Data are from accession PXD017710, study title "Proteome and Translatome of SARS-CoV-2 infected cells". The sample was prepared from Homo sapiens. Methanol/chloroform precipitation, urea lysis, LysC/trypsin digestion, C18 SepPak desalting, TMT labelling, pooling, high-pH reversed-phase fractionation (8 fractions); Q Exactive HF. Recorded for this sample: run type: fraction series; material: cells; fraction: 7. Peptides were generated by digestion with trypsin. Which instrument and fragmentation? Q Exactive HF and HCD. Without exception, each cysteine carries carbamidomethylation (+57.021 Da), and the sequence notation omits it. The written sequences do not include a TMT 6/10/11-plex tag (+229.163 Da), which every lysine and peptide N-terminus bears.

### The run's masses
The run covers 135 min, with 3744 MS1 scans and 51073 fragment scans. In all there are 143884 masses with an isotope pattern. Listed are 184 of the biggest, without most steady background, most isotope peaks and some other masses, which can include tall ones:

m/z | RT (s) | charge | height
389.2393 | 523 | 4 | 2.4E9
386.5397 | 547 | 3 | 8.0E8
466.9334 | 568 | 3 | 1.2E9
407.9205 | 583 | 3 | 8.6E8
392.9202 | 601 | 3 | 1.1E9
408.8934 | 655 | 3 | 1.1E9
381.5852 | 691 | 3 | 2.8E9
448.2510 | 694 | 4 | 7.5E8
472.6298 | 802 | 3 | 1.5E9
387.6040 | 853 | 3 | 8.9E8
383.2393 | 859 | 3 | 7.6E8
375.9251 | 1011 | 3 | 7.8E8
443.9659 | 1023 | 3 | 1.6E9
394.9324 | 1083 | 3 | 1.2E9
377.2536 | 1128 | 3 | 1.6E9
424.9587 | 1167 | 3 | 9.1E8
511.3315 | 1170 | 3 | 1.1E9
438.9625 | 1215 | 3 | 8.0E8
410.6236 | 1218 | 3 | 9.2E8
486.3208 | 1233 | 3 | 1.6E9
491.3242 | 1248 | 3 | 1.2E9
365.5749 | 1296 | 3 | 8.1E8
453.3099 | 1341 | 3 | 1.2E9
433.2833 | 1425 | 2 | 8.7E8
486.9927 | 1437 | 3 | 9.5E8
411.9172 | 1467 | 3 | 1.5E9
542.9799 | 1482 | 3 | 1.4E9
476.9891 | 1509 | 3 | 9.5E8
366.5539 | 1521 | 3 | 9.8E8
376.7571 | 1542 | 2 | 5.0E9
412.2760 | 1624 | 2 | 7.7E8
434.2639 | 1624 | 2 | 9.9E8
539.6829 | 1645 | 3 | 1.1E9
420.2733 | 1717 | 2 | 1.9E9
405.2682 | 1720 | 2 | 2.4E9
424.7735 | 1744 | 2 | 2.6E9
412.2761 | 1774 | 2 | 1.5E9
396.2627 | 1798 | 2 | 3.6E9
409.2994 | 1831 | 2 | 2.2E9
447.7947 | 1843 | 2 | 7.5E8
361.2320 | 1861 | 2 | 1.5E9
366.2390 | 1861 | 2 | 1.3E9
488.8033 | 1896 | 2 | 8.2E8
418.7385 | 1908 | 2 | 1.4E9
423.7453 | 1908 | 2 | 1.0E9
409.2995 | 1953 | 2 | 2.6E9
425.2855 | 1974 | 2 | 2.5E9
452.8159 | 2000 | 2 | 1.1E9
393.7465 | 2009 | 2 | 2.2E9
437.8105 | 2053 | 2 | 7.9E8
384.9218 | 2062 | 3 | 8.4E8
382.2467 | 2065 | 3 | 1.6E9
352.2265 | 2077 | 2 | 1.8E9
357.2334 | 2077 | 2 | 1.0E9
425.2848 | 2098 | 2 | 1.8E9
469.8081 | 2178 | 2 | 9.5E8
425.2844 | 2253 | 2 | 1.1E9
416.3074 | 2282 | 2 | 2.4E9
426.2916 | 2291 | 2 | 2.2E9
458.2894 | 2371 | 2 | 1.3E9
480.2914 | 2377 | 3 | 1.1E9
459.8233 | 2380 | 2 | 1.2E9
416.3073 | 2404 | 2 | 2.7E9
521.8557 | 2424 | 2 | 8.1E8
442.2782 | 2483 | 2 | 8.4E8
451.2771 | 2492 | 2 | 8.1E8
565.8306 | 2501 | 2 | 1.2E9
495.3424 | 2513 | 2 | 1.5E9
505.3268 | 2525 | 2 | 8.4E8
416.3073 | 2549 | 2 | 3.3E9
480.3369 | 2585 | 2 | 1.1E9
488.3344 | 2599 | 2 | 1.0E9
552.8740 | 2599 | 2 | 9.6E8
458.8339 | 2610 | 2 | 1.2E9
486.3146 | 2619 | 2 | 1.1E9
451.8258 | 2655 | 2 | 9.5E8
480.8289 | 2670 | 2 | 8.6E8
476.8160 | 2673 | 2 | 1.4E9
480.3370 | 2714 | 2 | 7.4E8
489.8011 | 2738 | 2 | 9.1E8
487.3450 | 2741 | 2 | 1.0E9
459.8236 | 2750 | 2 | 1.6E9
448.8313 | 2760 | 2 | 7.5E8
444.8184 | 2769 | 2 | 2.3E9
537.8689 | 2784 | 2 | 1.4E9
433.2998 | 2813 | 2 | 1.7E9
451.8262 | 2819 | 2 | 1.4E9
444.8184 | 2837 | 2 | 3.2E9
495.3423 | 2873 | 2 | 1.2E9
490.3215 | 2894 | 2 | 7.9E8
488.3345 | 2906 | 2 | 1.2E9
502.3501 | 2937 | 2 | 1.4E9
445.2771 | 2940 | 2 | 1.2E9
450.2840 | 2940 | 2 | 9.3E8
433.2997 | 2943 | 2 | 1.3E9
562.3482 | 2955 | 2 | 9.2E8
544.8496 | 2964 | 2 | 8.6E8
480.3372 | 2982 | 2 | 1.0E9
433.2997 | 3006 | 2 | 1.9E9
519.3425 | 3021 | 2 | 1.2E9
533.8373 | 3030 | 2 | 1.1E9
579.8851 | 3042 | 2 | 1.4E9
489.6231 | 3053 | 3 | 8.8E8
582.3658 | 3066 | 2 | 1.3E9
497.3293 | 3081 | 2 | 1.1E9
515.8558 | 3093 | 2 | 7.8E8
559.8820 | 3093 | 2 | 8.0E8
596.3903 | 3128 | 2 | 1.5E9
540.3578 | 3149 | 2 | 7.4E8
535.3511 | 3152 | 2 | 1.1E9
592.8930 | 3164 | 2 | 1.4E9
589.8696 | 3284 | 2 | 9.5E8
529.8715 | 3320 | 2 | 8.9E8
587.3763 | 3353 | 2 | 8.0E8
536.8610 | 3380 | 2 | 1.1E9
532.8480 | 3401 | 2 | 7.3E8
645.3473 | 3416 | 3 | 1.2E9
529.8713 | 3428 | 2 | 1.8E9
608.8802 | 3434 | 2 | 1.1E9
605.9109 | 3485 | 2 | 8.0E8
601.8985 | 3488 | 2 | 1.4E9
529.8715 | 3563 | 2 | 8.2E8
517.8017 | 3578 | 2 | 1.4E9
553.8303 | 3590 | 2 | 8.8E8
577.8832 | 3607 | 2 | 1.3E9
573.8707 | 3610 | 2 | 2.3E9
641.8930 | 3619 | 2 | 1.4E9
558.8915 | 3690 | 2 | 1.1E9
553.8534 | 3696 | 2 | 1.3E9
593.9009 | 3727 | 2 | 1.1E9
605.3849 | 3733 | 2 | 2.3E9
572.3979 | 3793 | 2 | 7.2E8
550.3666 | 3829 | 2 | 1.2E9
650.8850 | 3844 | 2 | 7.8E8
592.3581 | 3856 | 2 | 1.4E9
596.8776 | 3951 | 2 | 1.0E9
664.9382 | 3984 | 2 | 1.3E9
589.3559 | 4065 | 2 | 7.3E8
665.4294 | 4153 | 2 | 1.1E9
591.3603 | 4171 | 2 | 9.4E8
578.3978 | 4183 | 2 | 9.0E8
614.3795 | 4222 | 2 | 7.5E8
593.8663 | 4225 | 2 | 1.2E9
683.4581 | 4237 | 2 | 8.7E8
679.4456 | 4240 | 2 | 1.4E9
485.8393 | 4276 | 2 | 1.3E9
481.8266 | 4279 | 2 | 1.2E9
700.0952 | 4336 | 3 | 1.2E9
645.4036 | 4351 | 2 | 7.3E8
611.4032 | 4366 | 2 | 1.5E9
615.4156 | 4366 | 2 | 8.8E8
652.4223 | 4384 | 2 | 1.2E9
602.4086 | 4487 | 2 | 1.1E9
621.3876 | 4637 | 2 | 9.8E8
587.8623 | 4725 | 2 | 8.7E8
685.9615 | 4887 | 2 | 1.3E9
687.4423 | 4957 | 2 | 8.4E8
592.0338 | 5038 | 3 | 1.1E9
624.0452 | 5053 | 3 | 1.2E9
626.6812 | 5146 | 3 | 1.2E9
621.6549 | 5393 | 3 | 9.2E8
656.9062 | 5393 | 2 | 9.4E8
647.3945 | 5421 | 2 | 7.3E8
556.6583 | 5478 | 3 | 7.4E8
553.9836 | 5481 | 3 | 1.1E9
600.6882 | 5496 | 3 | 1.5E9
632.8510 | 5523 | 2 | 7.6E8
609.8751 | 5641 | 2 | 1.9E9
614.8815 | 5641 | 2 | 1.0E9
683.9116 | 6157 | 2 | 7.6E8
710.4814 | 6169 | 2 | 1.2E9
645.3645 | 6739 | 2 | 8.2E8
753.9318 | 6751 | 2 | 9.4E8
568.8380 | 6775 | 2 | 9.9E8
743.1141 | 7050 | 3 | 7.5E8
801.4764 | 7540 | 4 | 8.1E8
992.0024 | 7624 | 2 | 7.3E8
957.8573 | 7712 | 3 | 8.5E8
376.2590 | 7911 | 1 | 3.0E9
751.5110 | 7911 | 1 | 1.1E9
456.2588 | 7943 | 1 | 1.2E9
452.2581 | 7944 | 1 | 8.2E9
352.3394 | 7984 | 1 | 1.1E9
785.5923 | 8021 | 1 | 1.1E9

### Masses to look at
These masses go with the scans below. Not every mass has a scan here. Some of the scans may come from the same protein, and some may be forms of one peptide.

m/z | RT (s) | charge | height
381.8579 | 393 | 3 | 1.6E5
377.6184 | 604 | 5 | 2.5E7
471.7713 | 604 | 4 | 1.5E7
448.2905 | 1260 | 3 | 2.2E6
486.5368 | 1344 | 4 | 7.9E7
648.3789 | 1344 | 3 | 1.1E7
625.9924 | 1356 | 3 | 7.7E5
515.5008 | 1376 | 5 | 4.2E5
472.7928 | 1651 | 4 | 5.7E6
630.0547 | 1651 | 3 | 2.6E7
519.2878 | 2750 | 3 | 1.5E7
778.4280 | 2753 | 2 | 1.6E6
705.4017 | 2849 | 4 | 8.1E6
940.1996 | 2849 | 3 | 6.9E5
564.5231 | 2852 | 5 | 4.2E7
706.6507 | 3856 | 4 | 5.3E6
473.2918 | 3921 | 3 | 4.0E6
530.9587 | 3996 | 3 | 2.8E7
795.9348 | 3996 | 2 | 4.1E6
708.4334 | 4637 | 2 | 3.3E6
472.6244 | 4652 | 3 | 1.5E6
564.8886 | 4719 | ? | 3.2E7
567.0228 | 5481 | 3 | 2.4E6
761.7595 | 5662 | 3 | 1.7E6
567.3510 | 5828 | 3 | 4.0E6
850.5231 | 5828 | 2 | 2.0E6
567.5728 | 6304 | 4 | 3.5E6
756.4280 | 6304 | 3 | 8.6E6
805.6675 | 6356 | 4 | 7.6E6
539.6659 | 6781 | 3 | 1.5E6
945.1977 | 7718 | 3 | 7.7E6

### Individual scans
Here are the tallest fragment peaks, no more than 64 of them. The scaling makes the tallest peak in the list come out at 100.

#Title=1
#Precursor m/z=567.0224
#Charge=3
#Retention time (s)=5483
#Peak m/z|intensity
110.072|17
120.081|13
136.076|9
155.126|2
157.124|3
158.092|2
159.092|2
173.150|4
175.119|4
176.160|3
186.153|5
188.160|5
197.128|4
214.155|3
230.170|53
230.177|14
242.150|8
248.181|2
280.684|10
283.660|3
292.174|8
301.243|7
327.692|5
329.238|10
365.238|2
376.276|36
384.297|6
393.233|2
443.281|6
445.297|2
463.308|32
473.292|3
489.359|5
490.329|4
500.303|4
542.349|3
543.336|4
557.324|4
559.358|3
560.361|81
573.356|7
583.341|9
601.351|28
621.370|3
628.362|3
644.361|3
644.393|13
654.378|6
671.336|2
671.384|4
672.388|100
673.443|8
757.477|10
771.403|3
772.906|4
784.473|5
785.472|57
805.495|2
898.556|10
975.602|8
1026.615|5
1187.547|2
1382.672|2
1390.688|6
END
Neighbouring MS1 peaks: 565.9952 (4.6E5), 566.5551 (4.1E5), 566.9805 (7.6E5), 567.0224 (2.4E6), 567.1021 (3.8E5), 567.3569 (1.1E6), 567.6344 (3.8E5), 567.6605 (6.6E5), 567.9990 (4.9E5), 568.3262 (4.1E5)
Potential peptides:
- VNGTAIIQLPSK (prob. 0.99)
From: Large ribosomal subunit protein uL2m (MRPL2, Q5T653)
Ion assignments: internal IQ-28 214.155; whole tag 230.170; internal IQ 242.150; y3^2 280.684; a1 301.243; b1 329.238; y1 376.276; b2 443.281; y2-18 445.297; y2 463.308; b3 500.303; y3-18 542.349; y3-17 543.336; y3 560.361; a4 573.356; b4-18 583.341; b4 601.351; a5 644.393; b5-18 654.378; b5 672.388; y4 673.443; a6 757.477; y5-17 784.473; b6 785.472; b7 898.556; b8 1026.615

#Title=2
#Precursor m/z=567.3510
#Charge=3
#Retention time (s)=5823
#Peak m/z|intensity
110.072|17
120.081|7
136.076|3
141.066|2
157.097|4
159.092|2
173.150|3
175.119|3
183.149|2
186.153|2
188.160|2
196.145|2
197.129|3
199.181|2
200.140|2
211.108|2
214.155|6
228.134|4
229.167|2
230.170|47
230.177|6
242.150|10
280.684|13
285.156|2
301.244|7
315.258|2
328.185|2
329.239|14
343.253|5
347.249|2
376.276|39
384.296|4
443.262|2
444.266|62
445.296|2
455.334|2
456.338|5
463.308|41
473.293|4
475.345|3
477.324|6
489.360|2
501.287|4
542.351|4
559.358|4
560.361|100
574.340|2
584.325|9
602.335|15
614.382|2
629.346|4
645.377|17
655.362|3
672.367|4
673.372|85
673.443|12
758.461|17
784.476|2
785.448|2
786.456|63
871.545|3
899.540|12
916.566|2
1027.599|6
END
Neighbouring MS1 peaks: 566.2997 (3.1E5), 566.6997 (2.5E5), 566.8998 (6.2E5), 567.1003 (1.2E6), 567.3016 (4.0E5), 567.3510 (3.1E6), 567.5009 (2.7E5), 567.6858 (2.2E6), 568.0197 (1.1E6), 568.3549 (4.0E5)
Against scan 1, the neutral mass is about 0.99 Da heavier. Shared peaks include scan 1's b1, y1, y2, y3, y3^2 and y4. Moved by the same mass: scan 1's b2 to 444.266, b3 to 501.287, b4 to 602.335, b5 to 673.372, b6 to 786.456.
Potential peptides:
- VN[Deamidated]GTAIIQLPSK (prob. 0.99)
From: Large ribosomal subunit protein uL2m (MRPL2, Q5T653)
Ion assignments: internal IQ-28 214.155; whole tag 230.170; internal IQ 242.150; y3^2 280.684; a1 301.244; b1 329.239; y1 376.276; b2 444.266; y2-18 445.296; y2 463.308; a3 473.293; b3 501.287; y3-18 542.351; y3 560.361; a4 574.340; b4-18 584.325; b4 602.335; a5 645.377; b5-18 655.362; b5 673.372; y4 673.443; a6 758.461; y5-17 784.476; b6 786.456; a7 871.545; b7 899.540; b8 1027.599

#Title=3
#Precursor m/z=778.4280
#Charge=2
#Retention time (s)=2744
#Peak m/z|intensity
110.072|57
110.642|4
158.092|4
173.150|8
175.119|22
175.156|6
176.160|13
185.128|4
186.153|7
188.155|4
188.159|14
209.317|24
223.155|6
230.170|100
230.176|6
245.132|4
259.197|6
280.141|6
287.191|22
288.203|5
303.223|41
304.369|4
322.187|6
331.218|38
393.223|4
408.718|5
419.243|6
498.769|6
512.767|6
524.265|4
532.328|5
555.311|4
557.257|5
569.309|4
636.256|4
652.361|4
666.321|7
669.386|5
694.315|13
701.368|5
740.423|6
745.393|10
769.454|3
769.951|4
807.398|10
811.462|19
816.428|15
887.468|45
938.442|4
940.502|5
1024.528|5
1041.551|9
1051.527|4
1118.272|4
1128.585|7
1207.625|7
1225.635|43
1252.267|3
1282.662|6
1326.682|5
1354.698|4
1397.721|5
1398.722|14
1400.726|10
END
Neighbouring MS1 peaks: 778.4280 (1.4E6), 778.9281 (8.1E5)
Potential peptides:
- TPSTEAAHIMLR (prob. 0.99)
From: Tight junction protein 1 (TJP1, Q07157)
Ion assignments: H immonium 110.072; y1-17 158.092; y1 175.119; whole tag 230.170; internal IM 245.132; internal AAH 280.141; y2 288.203; a1 303.223; internal AHI 322.187; b1 331.218; internal AAHI 393.223; y3 419.243; b8^2 512.767; y4 532.328; internal PSTEAA 557.257; b9^2 569.309; y5-17 652.361; y5 669.386; y6 740.423; b5 745.393; y7 811.462; b6 816.428; b7 887.468; y8 940.502; b8 1024.528; y9 1041.551; y10 1128.585; y11-18 1207.625; y11 1225.635

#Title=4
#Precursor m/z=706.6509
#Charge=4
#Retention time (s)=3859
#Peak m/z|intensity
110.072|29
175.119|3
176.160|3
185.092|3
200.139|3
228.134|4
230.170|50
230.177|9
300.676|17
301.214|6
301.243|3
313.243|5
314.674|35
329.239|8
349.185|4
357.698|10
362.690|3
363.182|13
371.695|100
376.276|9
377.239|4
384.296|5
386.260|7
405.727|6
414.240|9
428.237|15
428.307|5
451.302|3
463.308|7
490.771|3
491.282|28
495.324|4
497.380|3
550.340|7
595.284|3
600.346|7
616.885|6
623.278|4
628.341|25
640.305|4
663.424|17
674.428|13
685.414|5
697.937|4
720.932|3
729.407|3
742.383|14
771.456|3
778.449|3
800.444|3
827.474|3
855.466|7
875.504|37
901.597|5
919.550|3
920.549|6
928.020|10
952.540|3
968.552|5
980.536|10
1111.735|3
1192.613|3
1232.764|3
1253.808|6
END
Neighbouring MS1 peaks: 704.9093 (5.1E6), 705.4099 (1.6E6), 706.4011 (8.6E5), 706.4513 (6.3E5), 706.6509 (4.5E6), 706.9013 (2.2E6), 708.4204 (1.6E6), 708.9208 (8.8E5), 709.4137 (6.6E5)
Potential peptides:
- FNHNLLPSETAHKPDLSSK with an M+1 precursor (prob. 0.99)
From: Tight junction protein 1 (TJP1, Q07157)
Ion assignments: H immonium 110.072; internal PS 185.092; internal NL-28 200.139; internal NL 228.134; whole tag 230.170; b3^2 314.674; b4-18^2 362.690; b4-17^2 363.182; b4^2 371.695; y1 376.276; b1 377.239; b5^2 428.237; y2 463.308; b2 491.282; internal HK 495.324; y3 550.340; a3 600.346; y7^2 616.885; internal PSETAH 623.278; b3 628.341; y4 663.424; y8^2 685.414; y9^2 720.932; b4 742.383; y10^2 771.456; y5 778.449; a5 827.474; b5 855.466; y6 875.504; y13^2 928.020; b6 968.552; y7 1232.764

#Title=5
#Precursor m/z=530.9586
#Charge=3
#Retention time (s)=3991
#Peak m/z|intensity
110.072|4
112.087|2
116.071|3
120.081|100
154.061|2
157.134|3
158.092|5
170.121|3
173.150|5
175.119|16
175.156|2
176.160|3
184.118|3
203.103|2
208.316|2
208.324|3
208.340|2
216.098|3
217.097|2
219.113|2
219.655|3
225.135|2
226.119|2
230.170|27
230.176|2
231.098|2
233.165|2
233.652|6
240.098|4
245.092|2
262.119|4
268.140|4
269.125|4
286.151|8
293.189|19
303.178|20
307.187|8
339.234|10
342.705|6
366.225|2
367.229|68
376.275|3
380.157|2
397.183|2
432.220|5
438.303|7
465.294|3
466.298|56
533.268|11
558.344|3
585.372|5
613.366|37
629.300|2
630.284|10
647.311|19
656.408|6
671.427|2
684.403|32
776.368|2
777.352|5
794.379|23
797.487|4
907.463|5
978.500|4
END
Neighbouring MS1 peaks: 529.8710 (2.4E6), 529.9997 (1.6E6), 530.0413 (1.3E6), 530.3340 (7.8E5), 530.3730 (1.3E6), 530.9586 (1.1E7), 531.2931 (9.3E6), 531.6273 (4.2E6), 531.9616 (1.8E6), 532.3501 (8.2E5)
Potential peptides:
- HVFAIFNTEQR (prob. 0.99)
From: Dynamin-2 (DNM2, P50570)
Ion assignments: H immonium 110.072; R-17 immonium 112.087; F immonium 120.081; y1-17 158.092; y1 175.119; b1^2 184.118; internal TE-28 203.103; internal NT 216.098; internal FA 219.113; whole tag 230.170; internal TE 231.098; b2^2 233.652; internal FN 262.119; y2-17 286.151; y2 303.178; b3^2 307.187; a1 339.234; b4^2 342.705; b1 367.229; y3 432.220; a2 438.303; b2 466.298; y4 533.268; a3 585.372; b3 613.366; y5-18 629.300; y5-17 630.284; y5 647.311; a4 656.408; b4 684.403; y6-18 776.368; y6-17 777.352; y6 794.379; b5 797.487; y7 907.463; y8 978.500

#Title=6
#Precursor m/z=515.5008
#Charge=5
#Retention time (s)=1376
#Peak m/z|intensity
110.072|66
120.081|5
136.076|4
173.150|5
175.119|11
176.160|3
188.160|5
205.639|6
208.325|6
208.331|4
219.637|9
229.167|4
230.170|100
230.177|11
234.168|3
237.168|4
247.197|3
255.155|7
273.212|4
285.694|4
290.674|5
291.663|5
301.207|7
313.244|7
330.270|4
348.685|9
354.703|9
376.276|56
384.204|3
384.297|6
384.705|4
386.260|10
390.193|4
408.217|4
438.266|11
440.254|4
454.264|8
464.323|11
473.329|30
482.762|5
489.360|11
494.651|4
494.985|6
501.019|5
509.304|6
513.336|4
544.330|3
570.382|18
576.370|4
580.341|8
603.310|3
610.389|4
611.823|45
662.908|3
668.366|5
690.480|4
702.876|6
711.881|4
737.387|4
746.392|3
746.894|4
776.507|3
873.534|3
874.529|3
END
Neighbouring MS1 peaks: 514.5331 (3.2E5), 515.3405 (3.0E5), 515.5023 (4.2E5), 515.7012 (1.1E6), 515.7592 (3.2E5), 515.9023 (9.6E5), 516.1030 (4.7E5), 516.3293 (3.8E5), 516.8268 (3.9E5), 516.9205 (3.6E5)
Potential peptides:
- AERPSHTVDISSHKPPK (prob. 0.99)
From: Ras-related protein Rab-20 (RAB20, Q9NX57)
Ion assignments: H immonium 110.072; whole tag 230.170; y2^2 237.168; a1 273.212; y3^2 285.694; b1 301.207; y1 376.276; b9^3 408.217; y4^2 464.323; y2 473.329; y3 570.382; y6^2 576.370; b9-17^2 603.310; b9^2 611.823; b10^2 668.366; b11-18^2 702.876; b11^2 711.881; b12-18^2 746.392; b12-18^2 13C 746.894

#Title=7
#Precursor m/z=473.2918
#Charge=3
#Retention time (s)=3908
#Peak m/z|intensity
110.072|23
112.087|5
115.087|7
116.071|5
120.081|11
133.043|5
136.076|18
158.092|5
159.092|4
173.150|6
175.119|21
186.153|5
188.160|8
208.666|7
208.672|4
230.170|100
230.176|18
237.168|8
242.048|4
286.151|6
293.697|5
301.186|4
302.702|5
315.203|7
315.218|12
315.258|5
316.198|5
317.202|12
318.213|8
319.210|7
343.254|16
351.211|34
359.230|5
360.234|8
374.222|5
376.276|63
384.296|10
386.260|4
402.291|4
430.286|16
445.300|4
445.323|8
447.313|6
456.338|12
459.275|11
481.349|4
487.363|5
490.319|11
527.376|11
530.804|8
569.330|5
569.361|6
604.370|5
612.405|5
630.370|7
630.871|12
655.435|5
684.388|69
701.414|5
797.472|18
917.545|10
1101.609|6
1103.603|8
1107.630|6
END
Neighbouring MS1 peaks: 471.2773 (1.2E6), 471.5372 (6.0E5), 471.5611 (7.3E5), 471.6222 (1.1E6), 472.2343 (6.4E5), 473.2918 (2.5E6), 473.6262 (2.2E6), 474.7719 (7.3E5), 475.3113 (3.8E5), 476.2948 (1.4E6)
Potential peptides:
- SIRDLMPK (prob. 0.98)
From: Dynamin-2 (DNM2, P50570)
Ion assignments: R-17 immonium 112.087; whole tag 230.170; y2^2 237.168; b3^2 293.697; b1 317.202; b4^2 351.211; y4^2 359.230; y1 376.276; a2 402.291; b2 430.286; b3-17 569.361; y3 604.370; b4-17 684.388; b4 701.414; b5-17 797.472

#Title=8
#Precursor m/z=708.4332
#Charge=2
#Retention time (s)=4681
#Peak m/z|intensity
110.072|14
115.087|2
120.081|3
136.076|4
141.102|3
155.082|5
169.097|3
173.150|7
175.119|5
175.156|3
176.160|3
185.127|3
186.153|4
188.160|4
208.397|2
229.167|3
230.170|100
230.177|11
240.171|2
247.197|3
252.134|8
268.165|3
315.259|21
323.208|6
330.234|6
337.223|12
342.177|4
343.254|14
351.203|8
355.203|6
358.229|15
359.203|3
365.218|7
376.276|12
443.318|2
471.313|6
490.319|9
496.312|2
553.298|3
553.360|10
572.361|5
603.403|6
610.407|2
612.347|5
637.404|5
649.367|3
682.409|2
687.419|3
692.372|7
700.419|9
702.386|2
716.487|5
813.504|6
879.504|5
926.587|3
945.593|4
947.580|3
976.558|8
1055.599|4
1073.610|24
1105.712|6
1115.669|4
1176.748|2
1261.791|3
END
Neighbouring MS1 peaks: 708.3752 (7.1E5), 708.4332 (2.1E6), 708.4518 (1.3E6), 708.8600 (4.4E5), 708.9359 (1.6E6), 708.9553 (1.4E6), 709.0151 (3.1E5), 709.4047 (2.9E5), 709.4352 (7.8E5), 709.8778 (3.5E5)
Potential peptides:
- IPPGIPPGVPSR (prob. 0.99)
From: Dynamin-2 (DNM2, P50570)
Ion assignments: y1 175.119; whole tag 230.170; internal PPG 252.134; internal PGI 268.165; a1 315.259; y3-17 342.177; b1 343.254; internal PPGV 351.203; y7^2 355.203; y3 359.203; internal PPGI 365.218; y6 612.347; y7-17 692.372; y9 879.504; y10 976.558; y11-18 1055.599; y11 1073.610
Further peaks fit a co-eluting peptide: QLTQLINK [z=2] - y1 376.276; b2 471.313; y2 490.319; b3 572.361; y3 603.403; b4 700.419; y4 716.487; b5 813.504; b6 926.587; y6 945.593

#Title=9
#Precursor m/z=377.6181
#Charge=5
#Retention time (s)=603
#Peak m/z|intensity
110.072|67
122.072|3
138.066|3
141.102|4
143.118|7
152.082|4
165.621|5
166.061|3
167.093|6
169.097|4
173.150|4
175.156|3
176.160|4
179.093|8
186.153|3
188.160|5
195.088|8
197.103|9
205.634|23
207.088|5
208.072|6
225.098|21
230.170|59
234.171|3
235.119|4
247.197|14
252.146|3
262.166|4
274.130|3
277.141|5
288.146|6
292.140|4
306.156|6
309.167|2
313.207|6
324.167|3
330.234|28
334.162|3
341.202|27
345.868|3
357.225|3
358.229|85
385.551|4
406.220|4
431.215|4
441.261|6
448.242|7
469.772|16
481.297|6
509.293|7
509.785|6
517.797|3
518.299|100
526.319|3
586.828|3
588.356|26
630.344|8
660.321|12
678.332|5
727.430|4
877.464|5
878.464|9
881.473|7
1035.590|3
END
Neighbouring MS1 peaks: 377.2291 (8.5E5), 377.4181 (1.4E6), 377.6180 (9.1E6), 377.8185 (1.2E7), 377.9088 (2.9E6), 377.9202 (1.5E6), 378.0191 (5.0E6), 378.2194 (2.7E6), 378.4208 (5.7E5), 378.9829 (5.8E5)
Potential peptides:
- QPAVSHPGHRPDK (prob. 0.99)
From: Tight junction protein 1 (TJP1, Q07157)
Ion assignments: H immonium 110.072; internal PA-28 141.102; internal GH-28 167.093; internal PA 169.097; internal GH 195.088; internal SH-28 197.103; internal SH-18 207.088; internal SH 225.098; whole tag 230.170; internal HP 235.119; internal HPG 292.140; internal VSH-18 306.156; internal VSH 324.167; a1 330.234; y7^3 345.868; b1 358.229; y5^2 441.261; internal PGHR 448.242; y6^2 469.772; b3-17 509.293; y7-17^2 509.785; y7^2 518.299; b3 526.319; y8^2 586.828; y3 588.356; y9^2 630.344; internal PGHRPD 660.321; y4-17 727.430; y7 1035.590

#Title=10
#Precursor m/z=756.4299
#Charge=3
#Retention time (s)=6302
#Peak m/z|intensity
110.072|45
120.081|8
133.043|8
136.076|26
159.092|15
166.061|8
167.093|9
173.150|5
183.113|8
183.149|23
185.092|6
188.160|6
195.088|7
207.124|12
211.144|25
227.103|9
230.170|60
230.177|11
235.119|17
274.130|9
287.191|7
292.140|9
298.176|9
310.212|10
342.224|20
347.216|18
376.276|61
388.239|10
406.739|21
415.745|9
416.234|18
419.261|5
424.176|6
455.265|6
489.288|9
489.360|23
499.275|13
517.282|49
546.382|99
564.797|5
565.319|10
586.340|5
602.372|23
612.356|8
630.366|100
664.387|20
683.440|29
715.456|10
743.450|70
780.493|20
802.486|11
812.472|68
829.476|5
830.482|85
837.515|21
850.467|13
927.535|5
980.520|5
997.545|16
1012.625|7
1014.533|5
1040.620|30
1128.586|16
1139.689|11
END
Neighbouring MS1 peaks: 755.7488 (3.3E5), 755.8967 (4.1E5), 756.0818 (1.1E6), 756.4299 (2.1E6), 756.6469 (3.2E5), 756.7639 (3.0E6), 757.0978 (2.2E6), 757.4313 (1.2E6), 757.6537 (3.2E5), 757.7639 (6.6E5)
Potential peptides:
- GETLLSPLVMCGPHGLK (prob. 0.99)
From: Tight junction protein 1 (TJP1, Q07157)
Ion assignments: H immonium 110.072; C(cam) immonium 133.043; internal HG-28 167.093; internal PL-28 183.149; internal SP 185.092; internal HG 195.088; internal PH-28 207.124; internal PL 211.144; whole tag 230.170; internal PH 235.119; b1 287.191; internal GPH 292.140; internal LSP 298.176; internal PLV 310.212; y4^2 342.224; y1 376.276; a2 388.239; b2 416.234; y6^2 419.261; a3 489.288; y2 489.360; y7^2 499.275; b3 517.282; y3 546.382; y8^2 564.797; a4 602.372; b4-18 612.356; b4 630.366; y4 683.440; a5 715.456; b5 743.450; y5 780.493; a6 802.486; b6-18 812.472; b6 830.482; y6 837.515; b7 927.535; y7-17 980.520; y7 997.545; a8 1012.625; b8 1040.620; y8 1128.586; b9 1139.689

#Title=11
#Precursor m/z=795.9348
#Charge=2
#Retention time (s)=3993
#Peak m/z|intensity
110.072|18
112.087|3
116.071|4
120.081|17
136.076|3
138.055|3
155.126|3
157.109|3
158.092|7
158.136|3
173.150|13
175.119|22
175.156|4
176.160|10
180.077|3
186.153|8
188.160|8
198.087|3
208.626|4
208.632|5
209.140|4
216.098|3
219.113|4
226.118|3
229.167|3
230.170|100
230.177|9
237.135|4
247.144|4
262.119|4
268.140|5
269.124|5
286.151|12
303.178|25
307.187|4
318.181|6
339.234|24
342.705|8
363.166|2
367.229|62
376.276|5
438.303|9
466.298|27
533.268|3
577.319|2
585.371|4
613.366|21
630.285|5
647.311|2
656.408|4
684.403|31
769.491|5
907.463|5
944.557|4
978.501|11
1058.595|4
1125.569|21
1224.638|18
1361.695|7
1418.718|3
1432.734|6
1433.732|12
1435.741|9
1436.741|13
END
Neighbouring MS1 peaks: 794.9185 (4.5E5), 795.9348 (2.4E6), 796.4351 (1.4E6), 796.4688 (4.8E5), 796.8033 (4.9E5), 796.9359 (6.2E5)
Same neutral mass as scan 5, at another charge and at about the same time. Recurring here: that scan's b3, b4, y1, y2, y4, y5, y7 and y8.
Potential peptides:
- HVFAIFNTEQR (prob. 0.99)
From: Dynamin-2 (DNM2, P50570)
Ion assignments: H immonium 110.072; R-17 immonium 112.087; F immonium 120.081; y1-18 157.109; y1-17 158.092; y1 175.119; internal NT-18 198.087; internal NT 216.098; internal FA 219.113; whole tag 230.170; internal VF 247.144; internal FN 262.119; y2-17 286.151; y2 303.178; internal VFA 318.181; a1 339.234; internal FNT 363.166; b1 367.229; a2 438.303; b2 466.298; y4 533.268; a3 585.371; b3 613.366; y5-17 630.285; y5 647.311; a4 656.408; b4 684.403; y7 907.463; b6 944.557; y8 978.501; b7 1058.595; y9 1125.569; y10 1224.638

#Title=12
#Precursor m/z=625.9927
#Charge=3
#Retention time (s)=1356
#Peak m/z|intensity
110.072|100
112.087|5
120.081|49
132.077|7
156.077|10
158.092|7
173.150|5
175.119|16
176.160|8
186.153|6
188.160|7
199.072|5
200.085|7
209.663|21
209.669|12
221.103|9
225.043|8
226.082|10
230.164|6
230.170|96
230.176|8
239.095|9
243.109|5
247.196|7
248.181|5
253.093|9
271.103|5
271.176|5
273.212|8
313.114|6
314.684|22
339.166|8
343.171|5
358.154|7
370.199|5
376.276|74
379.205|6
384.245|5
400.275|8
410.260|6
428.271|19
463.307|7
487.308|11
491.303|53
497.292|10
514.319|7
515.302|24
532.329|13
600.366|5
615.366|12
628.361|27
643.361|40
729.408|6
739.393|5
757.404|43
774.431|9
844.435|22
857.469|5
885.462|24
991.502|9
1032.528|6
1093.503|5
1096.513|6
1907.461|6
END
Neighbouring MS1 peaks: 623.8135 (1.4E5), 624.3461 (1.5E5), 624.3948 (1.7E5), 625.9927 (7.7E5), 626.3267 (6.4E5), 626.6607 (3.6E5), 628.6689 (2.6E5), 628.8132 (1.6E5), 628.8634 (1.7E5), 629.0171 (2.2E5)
Potential peptides:
- PTSQNQFSEHDK (prob. 0.99)
From: Tight junction protein 1 (TJP1, Q07157)
Ion assignments: H immonium 110.072; F immonium 120.081; whole tag 230.170; internal QN 243.109; internal HD 253.093; y3^2 314.684; y4-18^2 370.199; y1 376.276; y4^2 379.205; a2 400.275; b2-18 410.260; b2 428.271; a3 487.308; y2 491.303; b3-18 497.292; b3 515.302; a4 615.366; y3 628.361; b4 643.361; a5 729.408; b5-18 739.393; b5 757.404; y5 844.435; a6 857.469; b6 885.462; y6 991.502; b7 1032.528

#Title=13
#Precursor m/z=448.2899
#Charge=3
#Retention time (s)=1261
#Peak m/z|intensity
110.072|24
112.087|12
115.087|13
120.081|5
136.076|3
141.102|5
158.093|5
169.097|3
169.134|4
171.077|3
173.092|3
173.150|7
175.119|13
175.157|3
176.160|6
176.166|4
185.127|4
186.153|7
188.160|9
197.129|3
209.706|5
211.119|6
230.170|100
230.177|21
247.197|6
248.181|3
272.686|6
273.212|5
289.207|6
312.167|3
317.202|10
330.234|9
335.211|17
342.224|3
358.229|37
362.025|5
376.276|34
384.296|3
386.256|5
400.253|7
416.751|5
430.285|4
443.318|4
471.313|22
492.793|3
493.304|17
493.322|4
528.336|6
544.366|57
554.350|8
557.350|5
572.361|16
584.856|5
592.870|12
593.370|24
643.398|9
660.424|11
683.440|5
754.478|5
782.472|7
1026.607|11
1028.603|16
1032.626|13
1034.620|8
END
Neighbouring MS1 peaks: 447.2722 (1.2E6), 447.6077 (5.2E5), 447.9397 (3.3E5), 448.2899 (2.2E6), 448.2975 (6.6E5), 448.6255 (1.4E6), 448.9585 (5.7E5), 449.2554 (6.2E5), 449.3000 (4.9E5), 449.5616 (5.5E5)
Potential peptides:
- QLTARPAK (prob. 0.98)
From: Biogenesis of lysosome-related organelles complex 1 subunit 6 (BLOC1S6, Q9UL45)
Ion assignments: R-17 immonium 112.087; whole tag 230.170; y3^2 272.686; a1 330.234; y4-17^2 342.224; b1 358.229; y1 376.276; y5^2 386.256; b5^2 400.253; y2-17 430.285; a2 443.318; b2 471.313; y7^2 493.322; y3 544.366; b3-18 554.350; b3 572.361; b4 643.398; y4-17 683.440; y5-17 754.478; b5-17 782.472

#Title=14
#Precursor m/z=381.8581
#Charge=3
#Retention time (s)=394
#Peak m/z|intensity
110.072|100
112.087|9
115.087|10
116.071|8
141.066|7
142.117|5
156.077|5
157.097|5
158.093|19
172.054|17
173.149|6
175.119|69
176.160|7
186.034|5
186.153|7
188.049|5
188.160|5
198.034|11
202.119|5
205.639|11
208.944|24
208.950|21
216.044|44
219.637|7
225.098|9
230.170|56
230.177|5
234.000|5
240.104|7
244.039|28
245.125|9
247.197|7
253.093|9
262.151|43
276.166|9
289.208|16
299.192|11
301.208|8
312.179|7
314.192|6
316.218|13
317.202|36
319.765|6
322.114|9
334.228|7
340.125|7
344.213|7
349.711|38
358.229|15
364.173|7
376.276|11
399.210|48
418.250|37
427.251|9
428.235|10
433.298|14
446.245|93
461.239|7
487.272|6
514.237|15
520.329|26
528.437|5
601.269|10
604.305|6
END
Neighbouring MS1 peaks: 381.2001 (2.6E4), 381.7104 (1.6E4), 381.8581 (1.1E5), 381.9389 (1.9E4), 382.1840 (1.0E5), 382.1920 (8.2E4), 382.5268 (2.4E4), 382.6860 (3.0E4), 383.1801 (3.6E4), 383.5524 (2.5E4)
Potential peptides:
- SEPSDHSR (prob. 0.99)
From: Tight junction protein 1 (TJP1, Q07157)
Ion assignments: H immonium 110.072; R-17 immonium 112.087; y1-17 158.093; y1 175.119; internal HS 225.098; whole tag 230.170; y2-17 245.125; internal DH 253.093; y2 262.151; a1 289.208; b1 317.202; internal SDH-18 322.114; internal SDH 340.125; y3 399.210; a2 418.250; b2-18 428.235; b2 446.245; y4 514.237; y5 601.269

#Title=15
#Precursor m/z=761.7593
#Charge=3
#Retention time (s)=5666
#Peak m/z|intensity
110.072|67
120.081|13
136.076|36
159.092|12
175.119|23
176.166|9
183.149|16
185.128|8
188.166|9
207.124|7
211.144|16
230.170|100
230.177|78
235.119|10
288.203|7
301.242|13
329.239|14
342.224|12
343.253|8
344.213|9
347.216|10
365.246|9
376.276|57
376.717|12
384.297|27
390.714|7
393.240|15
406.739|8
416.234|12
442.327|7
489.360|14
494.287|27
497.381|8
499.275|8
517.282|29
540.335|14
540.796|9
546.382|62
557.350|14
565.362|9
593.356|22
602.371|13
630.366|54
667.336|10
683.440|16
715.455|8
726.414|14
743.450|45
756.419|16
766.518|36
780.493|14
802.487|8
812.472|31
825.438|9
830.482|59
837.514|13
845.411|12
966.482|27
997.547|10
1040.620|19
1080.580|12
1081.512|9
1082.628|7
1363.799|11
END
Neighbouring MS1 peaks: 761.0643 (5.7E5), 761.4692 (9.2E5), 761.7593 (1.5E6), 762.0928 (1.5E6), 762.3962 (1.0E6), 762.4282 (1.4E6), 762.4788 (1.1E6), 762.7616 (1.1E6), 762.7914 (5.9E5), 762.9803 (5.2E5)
Relative to scan 10, the neutral mass is about 15.99 Da heavier. Shared peaks include that scan's y2, y3, y4, y4^2, y5, y6, y7 and y7^2.
Potential peptides:
- GETLLSPLVM[Oxidation]CGPHGLK (prob. 0.99)
From: Tight junction protein 1 (TJP1, Q07157)
Ion assignments: H immonium 110.072; internal PL-28 183.149; internal PH-28 207.124; internal PL 211.144; whole tag 230.170; internal PH 235.119; y4^2 342.224; y1 376.276; b2 416.234; y2 489.360; y7^2 499.275; b3 517.282; y3 546.382; a4 602.371; b4 630.366; y4 683.440; a5 715.455; b5 743.450; y5 780.493; a6 802.487; b6-18 812.472; b6 830.482; y6 837.514; y7 997.547; b8 1040.620; y8-64 1080.580

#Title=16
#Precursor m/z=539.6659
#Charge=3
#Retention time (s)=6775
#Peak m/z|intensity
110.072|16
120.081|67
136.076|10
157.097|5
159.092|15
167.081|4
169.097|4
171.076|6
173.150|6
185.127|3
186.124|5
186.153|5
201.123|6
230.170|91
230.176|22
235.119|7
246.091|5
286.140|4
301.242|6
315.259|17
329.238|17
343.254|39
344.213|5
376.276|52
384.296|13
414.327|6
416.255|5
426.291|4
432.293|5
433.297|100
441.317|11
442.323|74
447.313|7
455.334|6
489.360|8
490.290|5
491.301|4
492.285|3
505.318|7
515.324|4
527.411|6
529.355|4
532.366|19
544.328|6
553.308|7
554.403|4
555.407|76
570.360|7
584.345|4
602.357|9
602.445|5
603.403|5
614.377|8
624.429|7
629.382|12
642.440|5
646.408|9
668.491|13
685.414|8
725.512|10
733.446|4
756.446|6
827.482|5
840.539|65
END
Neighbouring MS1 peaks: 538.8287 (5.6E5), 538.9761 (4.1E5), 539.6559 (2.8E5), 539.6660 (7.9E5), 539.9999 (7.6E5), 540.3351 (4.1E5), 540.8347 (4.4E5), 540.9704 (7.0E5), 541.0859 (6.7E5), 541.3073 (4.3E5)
Potential peptides:
- IVLLGDMNVGK (prob. 0.99)
From: Ras-related protein Rab-20 (RAB20, Q9NX57)
Ion assignments: internal VG 157.097; whole tag 230.170; internal MN 246.091; internal LGD 286.140; a1 315.259; b1 343.254; y1 376.276; a2 414.327; y2 433.297; b2 442.323; a3 527.411; y3 532.366; b3 555.407; y4-17 629.382; y4 646.408; b4 668.491; b5 725.512; b6 840.539

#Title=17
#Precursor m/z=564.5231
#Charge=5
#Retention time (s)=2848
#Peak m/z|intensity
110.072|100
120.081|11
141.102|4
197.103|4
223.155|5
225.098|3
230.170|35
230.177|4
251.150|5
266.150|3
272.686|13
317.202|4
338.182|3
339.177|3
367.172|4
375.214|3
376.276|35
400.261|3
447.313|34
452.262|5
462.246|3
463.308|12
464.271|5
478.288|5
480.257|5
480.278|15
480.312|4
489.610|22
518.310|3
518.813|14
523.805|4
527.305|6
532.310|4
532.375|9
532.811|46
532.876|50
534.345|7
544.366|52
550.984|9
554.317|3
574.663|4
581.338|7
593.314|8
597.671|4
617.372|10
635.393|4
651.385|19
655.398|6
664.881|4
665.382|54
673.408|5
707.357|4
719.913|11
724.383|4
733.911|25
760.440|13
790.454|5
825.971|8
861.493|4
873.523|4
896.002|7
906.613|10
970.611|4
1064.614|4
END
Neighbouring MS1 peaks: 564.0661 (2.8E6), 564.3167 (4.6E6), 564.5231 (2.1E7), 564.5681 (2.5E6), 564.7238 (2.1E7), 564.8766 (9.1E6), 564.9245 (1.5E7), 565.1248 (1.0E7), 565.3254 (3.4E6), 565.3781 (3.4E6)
Potential peptides:
- SFENKPPAHIAASHLSEPAK (prob. 0.99)
From: Tight junction protein 1 (TJP1, Q07157)
Ion assignments: H immonium 110.072; F immonium 120.081; internal SH-28 197.103; internal HI-28 223.155; internal SH 225.098; whole tag 230.170; internal HI 251.150; internal PPA 266.150; y3^2 272.686; b1 317.202; internal SHL 338.182; internal AASH 367.172; y1 376.276; y2 447.313; b2 464.271; b9^3 489.610; b5-18^2 523.805; b10^3 527.305; b5^2 532.811; y3 544.366; b11^3 550.984; b12^3 574.663; b6^2 581.338; b3 593.314; y4-18 655.398; b8^2 665.382; y4 673.408; b4 707.357; b9^2 733.911; y5 760.440; b10^2 790.454; b11^2 825.971; b12^2 861.493; y6 873.523; b13-18^2 896.002; b5 1064.614

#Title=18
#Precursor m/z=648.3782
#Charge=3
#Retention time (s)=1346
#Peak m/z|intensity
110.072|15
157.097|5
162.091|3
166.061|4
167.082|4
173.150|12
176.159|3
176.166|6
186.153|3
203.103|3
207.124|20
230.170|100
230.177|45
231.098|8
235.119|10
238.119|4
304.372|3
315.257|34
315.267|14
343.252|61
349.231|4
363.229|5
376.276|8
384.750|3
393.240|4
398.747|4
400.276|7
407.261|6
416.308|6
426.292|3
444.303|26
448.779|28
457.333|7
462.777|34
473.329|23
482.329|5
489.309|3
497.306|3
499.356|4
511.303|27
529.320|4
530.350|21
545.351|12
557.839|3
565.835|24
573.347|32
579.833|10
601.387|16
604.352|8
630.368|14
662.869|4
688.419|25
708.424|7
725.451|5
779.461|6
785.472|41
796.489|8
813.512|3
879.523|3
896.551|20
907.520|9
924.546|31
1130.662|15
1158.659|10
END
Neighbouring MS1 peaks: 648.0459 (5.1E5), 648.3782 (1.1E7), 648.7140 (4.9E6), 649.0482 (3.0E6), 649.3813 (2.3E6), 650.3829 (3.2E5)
Potential peptides:
- LRPEAQPHPSAGPK (prob. 0.99)
From: Tight junction protein 1 (TJP1, Q07157)
Ion assignments: H immonium 110.072; internal PH-28 207.124; whole tag 230.170; internal PH 235.119; a1 315.257; b1 343.252; b4^2 363.229; y1 376.276; y6^2 393.240; b5^2 398.747; b6^2 462.777; y2 473.329; b2-17 482.329; b2 499.356; b7^2 511.303; y3 530.350; b8^2 579.833; y4 601.387; b10-18^2 662.869; y5 688.419; b4-17 708.424; b4 725.451; b5-17 779.461; y6 785.472; b5 796.489; a6 896.551; b6-17 907.520; b6 924.546; a8 1130.662; b8 1158.659

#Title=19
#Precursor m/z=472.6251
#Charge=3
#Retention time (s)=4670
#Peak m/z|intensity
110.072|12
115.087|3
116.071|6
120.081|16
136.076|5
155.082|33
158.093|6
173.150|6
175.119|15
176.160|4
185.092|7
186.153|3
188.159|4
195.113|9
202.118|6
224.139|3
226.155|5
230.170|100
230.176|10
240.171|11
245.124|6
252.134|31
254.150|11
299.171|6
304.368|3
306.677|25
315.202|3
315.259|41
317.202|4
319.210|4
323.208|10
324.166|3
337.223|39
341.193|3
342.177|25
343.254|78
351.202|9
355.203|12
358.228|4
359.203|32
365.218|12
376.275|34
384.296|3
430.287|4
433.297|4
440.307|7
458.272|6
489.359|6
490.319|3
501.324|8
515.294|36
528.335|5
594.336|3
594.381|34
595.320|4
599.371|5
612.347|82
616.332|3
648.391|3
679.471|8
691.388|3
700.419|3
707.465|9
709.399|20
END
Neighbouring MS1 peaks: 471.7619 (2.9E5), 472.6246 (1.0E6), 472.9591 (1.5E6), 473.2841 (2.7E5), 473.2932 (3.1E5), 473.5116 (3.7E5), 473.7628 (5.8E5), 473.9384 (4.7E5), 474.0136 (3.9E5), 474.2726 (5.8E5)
The same neutral mass as scan 8, in a different charge state and at about the same time. Recurring here: that scan's b1, y1, y3, y6 and y7^2.
Potential peptides:
- IPPGIPPGVPSR (prob. 0.99)
From: Dynamin-2 (DNM2, P50570)
Ion assignments: internal PG 155.082; y1-17 158.093; y1 175.119; internal PS 185.092; internal PP 195.113; whole tag 230.170; y2-17 245.124; internal PPG 252.134; internal PGV 254.150; y6^2 306.677; a1 315.259; y3-18 341.193; y3-17 342.177; b1 343.254; internal PPGV 351.202; y7^2 355.203; y3 359.203; internal PPGI 365.218; b2 440.307; y4 458.272; y5 515.294; y6-18 594.336; b4 594.381; y6-17 595.320; y6 612.347; a5 679.471; y7-18 691.388; b5 707.465; y7 709.399

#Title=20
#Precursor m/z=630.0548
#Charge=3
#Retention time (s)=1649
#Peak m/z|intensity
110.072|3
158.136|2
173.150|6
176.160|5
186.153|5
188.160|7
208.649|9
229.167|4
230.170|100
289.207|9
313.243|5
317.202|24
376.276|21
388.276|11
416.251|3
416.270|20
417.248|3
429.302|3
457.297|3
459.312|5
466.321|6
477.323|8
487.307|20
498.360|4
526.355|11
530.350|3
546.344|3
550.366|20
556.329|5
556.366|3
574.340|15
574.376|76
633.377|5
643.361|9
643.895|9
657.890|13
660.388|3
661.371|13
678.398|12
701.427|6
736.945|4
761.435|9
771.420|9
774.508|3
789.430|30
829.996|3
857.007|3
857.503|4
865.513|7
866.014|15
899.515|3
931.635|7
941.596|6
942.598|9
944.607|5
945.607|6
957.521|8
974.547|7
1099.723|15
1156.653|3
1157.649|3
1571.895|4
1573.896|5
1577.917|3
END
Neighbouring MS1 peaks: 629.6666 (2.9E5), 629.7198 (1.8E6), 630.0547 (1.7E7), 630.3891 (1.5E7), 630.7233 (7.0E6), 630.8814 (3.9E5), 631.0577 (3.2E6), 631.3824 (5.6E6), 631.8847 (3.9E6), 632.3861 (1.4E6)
Potential peptides:
- SVASSQPAKPTK (prob. 0.99)
From: Tight junction protein 1 (TJP1, Q07157)
Ion assignments: whole tag 230.170; a1 289.207; b1 317.202; y1 376.276; a2 388.276; b2 416.270; internal AK 429.302; a3 459.312; y4^2 466.321; y2 477.323; b3 487.307; internal PAK 526.355; a4 546.344; y6^2 550.366; b4-18 556.329; y3-18 556.366; b4 574.340; y3 574.376; a5 633.377; b5-18 643.361; b9^2 657.890; b5 661.371; y9^2 701.427; y10^2 736.945; a6 761.435; b6-18 771.420; b6 789.430; y4 931.635; b8 957.521; y6 1099.723

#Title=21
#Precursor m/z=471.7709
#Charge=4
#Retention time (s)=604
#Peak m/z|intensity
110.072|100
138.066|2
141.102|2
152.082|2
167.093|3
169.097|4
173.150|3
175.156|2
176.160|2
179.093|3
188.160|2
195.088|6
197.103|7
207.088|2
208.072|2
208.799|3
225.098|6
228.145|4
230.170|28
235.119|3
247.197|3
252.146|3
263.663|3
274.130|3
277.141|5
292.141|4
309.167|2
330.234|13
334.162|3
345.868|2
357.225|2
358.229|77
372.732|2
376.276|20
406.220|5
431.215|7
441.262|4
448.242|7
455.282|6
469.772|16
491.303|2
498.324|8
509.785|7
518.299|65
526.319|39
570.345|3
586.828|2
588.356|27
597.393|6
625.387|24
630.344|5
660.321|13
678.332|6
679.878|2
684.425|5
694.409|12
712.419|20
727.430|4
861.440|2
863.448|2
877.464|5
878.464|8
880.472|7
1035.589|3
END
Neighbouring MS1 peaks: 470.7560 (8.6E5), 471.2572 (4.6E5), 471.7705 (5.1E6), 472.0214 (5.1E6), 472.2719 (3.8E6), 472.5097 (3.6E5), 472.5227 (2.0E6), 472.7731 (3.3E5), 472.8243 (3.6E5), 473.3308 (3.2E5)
Same neutral mass as scan 9, in a different charge state and at about the same time. Recurring here: that scan's y3, y5^2, y6^2, y7, y7^2, y7^3, y8^2 and y9^2.
Potential peptides:
- QPAVSHPGHRPDK (prob. 0.99)
From: Tight junction protein 1 (TJP1, Q07157)
Ion assignments: H immonium 110.072; internal PA-28 141.102; internal GH-28 167.093; internal PA 169.097; internal GH 195.088; internal SH-28 197.103; internal SH-18 207.088; internal SH 225.098; whole tag 230.170; internal HP 235.119; internal HPG 292.141; a1 330.234; y7^3 345.868; b1 358.229; y4^2 372.732; y1 376.276; y5^2 441.262; internal PGHR 448.242; b2 455.282; y6^2 469.772; y2 491.303; a3 498.324; y7-17^2 509.785; y7^2 518.299; b3 526.319; y3-18 570.345; y8^2 586.828; y3 588.356; a4 597.393; b4 625.387; y9^2 630.344; internal PGHRPD 660.321; y10^2 679.878; a5 684.425; b5-18 694.409; b5 712.419; y4-17 727.430; y7 1035.589

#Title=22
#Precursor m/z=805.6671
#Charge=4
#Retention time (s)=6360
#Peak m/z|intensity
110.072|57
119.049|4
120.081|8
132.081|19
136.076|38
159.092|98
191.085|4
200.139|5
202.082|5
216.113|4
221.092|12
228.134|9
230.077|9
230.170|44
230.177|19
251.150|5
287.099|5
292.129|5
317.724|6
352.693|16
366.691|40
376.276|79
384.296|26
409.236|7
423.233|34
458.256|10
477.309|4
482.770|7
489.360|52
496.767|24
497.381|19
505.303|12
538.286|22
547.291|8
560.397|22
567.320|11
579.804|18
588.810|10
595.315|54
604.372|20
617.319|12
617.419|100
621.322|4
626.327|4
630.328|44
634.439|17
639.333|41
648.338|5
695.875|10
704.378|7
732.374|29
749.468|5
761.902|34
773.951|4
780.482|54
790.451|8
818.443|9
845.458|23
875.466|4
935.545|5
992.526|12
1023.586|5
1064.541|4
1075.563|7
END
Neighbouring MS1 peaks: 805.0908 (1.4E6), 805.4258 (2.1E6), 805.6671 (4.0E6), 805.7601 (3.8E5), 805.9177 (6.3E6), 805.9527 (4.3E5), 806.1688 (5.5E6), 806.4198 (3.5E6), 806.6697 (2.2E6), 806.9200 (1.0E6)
Potential peptides:
- NNHHLFTTTINLNSMNDGWYGALK (prob. 0.99)
From: Tight junction protein 1 (TJP1, Q07157)
Ion assignments: H immonium 110.072; F immonium 120.081; Y immonium 136.076; W immonium 159.092; internal IN-28 200.139; internal NS 202.082; internal YG 221.092; internal IN 228.134; internal ND 230.077; whole tag 230.170; internal HL 251.150; internal NDG 287.099; internal YGA 292.129; b4^2 366.691; y1 376.276; b5^2 423.233; b2 458.256; y2 489.360; b6^2 496.767; b7-18^2 538.286; b7^2 547.291; y3 560.397; a3 567.320; b8-18^2 588.810; b3 595.315; y4 617.419; b9-18^2 639.333; b9^2 648.338; b10-18^2 695.875; a4 704.378; b4 732.374; b11^2 761.902; y5 780.482; b12^2 818.443; b5 845.458; b13^2 875.466; b6 992.526; y7 1023.586; b7-18 1075.563

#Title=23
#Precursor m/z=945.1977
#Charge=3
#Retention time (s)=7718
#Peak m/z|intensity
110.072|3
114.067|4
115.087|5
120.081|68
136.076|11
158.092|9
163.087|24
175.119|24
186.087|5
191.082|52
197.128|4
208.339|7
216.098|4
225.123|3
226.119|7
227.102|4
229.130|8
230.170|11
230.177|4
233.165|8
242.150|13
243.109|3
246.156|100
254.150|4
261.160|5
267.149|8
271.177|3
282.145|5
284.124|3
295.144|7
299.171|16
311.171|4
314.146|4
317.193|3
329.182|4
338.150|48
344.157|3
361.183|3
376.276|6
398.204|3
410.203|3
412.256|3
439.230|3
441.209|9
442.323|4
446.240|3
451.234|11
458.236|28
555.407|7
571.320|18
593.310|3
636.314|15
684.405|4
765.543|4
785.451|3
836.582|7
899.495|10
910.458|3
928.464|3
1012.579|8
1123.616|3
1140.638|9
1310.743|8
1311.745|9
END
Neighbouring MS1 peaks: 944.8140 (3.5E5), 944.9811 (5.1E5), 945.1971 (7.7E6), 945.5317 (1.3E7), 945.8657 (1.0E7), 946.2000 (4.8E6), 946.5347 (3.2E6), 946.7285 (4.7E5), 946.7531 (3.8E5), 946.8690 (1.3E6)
Potential peptides:
- LVLPIAYEFNPELVLVSAGFDAAR (prob. 0.90)
From: Protein deacetylase HDAC6 (HDAC6, Q9UBN7)
Ion assignments: F immonium 120.081; Y immonium 136.076; y1-17 158.092; y1 175.119; internal SAG 216.098; y2-17 229.130; whole tag 230.170; y2 246.156; y3 317.193; b2 442.323; b3 555.407; y6 636.314; b5 765.543; b6 836.582

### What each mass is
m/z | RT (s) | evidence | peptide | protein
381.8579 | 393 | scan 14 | SEPSDHSR | TJP1
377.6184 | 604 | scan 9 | QPAVSHPGHRPDK | TJP1
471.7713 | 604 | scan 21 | QPAVSHPGHRPDK | TJP1
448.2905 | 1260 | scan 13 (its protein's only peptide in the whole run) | QLTARPAK | BLOC1S6 (rests on one peptide)
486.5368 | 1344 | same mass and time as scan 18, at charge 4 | LRPEAQPHPSAGPK | TJP1
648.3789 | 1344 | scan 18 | LRPEAQPHPSAGPK | TJP1
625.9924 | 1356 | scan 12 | PTSQNQFSEHDK | TJP1
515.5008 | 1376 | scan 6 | AERPSHTVDISSHKPPK | RAB20
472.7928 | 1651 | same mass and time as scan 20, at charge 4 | SVASSQPAKPTK | TJP1
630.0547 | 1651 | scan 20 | SVASSQPAKPTK | TJP1
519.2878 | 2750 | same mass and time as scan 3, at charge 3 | TPSTEAAHIMLR | TJP1
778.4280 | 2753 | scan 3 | TPSTEAAHIMLR | TJP1
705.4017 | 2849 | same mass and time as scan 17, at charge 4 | SFENKPPAHIAASHLSEPAK | TJP1
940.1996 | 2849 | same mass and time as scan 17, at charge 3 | SFENKPPAHIAASHLSEPAK | TJP1
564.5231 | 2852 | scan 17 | SFENKPPAHIAASHLSEPAK | TJP1
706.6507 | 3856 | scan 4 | FNHNLLPSETAHKPDLSSK with an M+1 precursor | TJP1
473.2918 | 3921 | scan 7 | SIRDLMPK | DNM2
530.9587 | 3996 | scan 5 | HVFAIFNTEQR | DNM2
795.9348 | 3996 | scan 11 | HVFAIFNTEQR | DNM2
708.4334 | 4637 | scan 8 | IPPGIPPGVPSR | DNM2
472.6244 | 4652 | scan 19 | IPPGIPPGVPSR | DNM2
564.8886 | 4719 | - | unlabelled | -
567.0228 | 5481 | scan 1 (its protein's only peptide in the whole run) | VNGTAIIQLPSK | MRPL2 (rests on one peptide)
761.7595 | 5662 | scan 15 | GETLLSPLVM[Oxidation]CGPHGLK | TJP1
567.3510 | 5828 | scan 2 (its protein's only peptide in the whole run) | VN[Deamidated]GTAIIQLPSK | MRPL2 (rests on one peptide)
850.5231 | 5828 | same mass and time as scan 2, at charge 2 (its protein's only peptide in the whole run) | VN[Deamidated]GTAIIQLPSK | MRPL2 (rests on one peptide)
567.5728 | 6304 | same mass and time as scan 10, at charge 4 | GETLLSPLVMCGPHGLK | TJP1
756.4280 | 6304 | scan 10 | GETLLSPLVMCGPHGLK | TJP1
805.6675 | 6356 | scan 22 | NNHHLFTTTINLNSMNDGWYGALK | TJP1
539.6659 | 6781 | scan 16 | IVLLGDMNVGK | RAB20
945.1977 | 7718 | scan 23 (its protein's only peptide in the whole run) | LVLPIAYEFNPELVLVSAGFDAAR | HDAC6 (rests on one peptide)

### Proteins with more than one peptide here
- Scans 3, 4, 9, 10, 12, 14, 15, 17, 18, 20, 21 and 22: 10 peptides of Tight junction protein 1 (TJP1, Q07157). These scans cover residues 175-186, 320-327, 764-787, 976-987, 1021-1033, 1171-1184, 1310-1321, 1366-1385, 1548-1566 and 1690-1706 of its 1748 residues.
- Scans 5, 7, 8, 11 and 19: 3 peptides of Dynamin-2 (DNM2, P50570). These scans cover residues 584-594, 670-677 and 838-849 of its 870 residues.
- Scans 6 and 16: 2 peptides of Ras-related protein Rab-20 (RAB20, Q9NX57). These scans cover residues 8-18 and 210-226 of its 234 residues.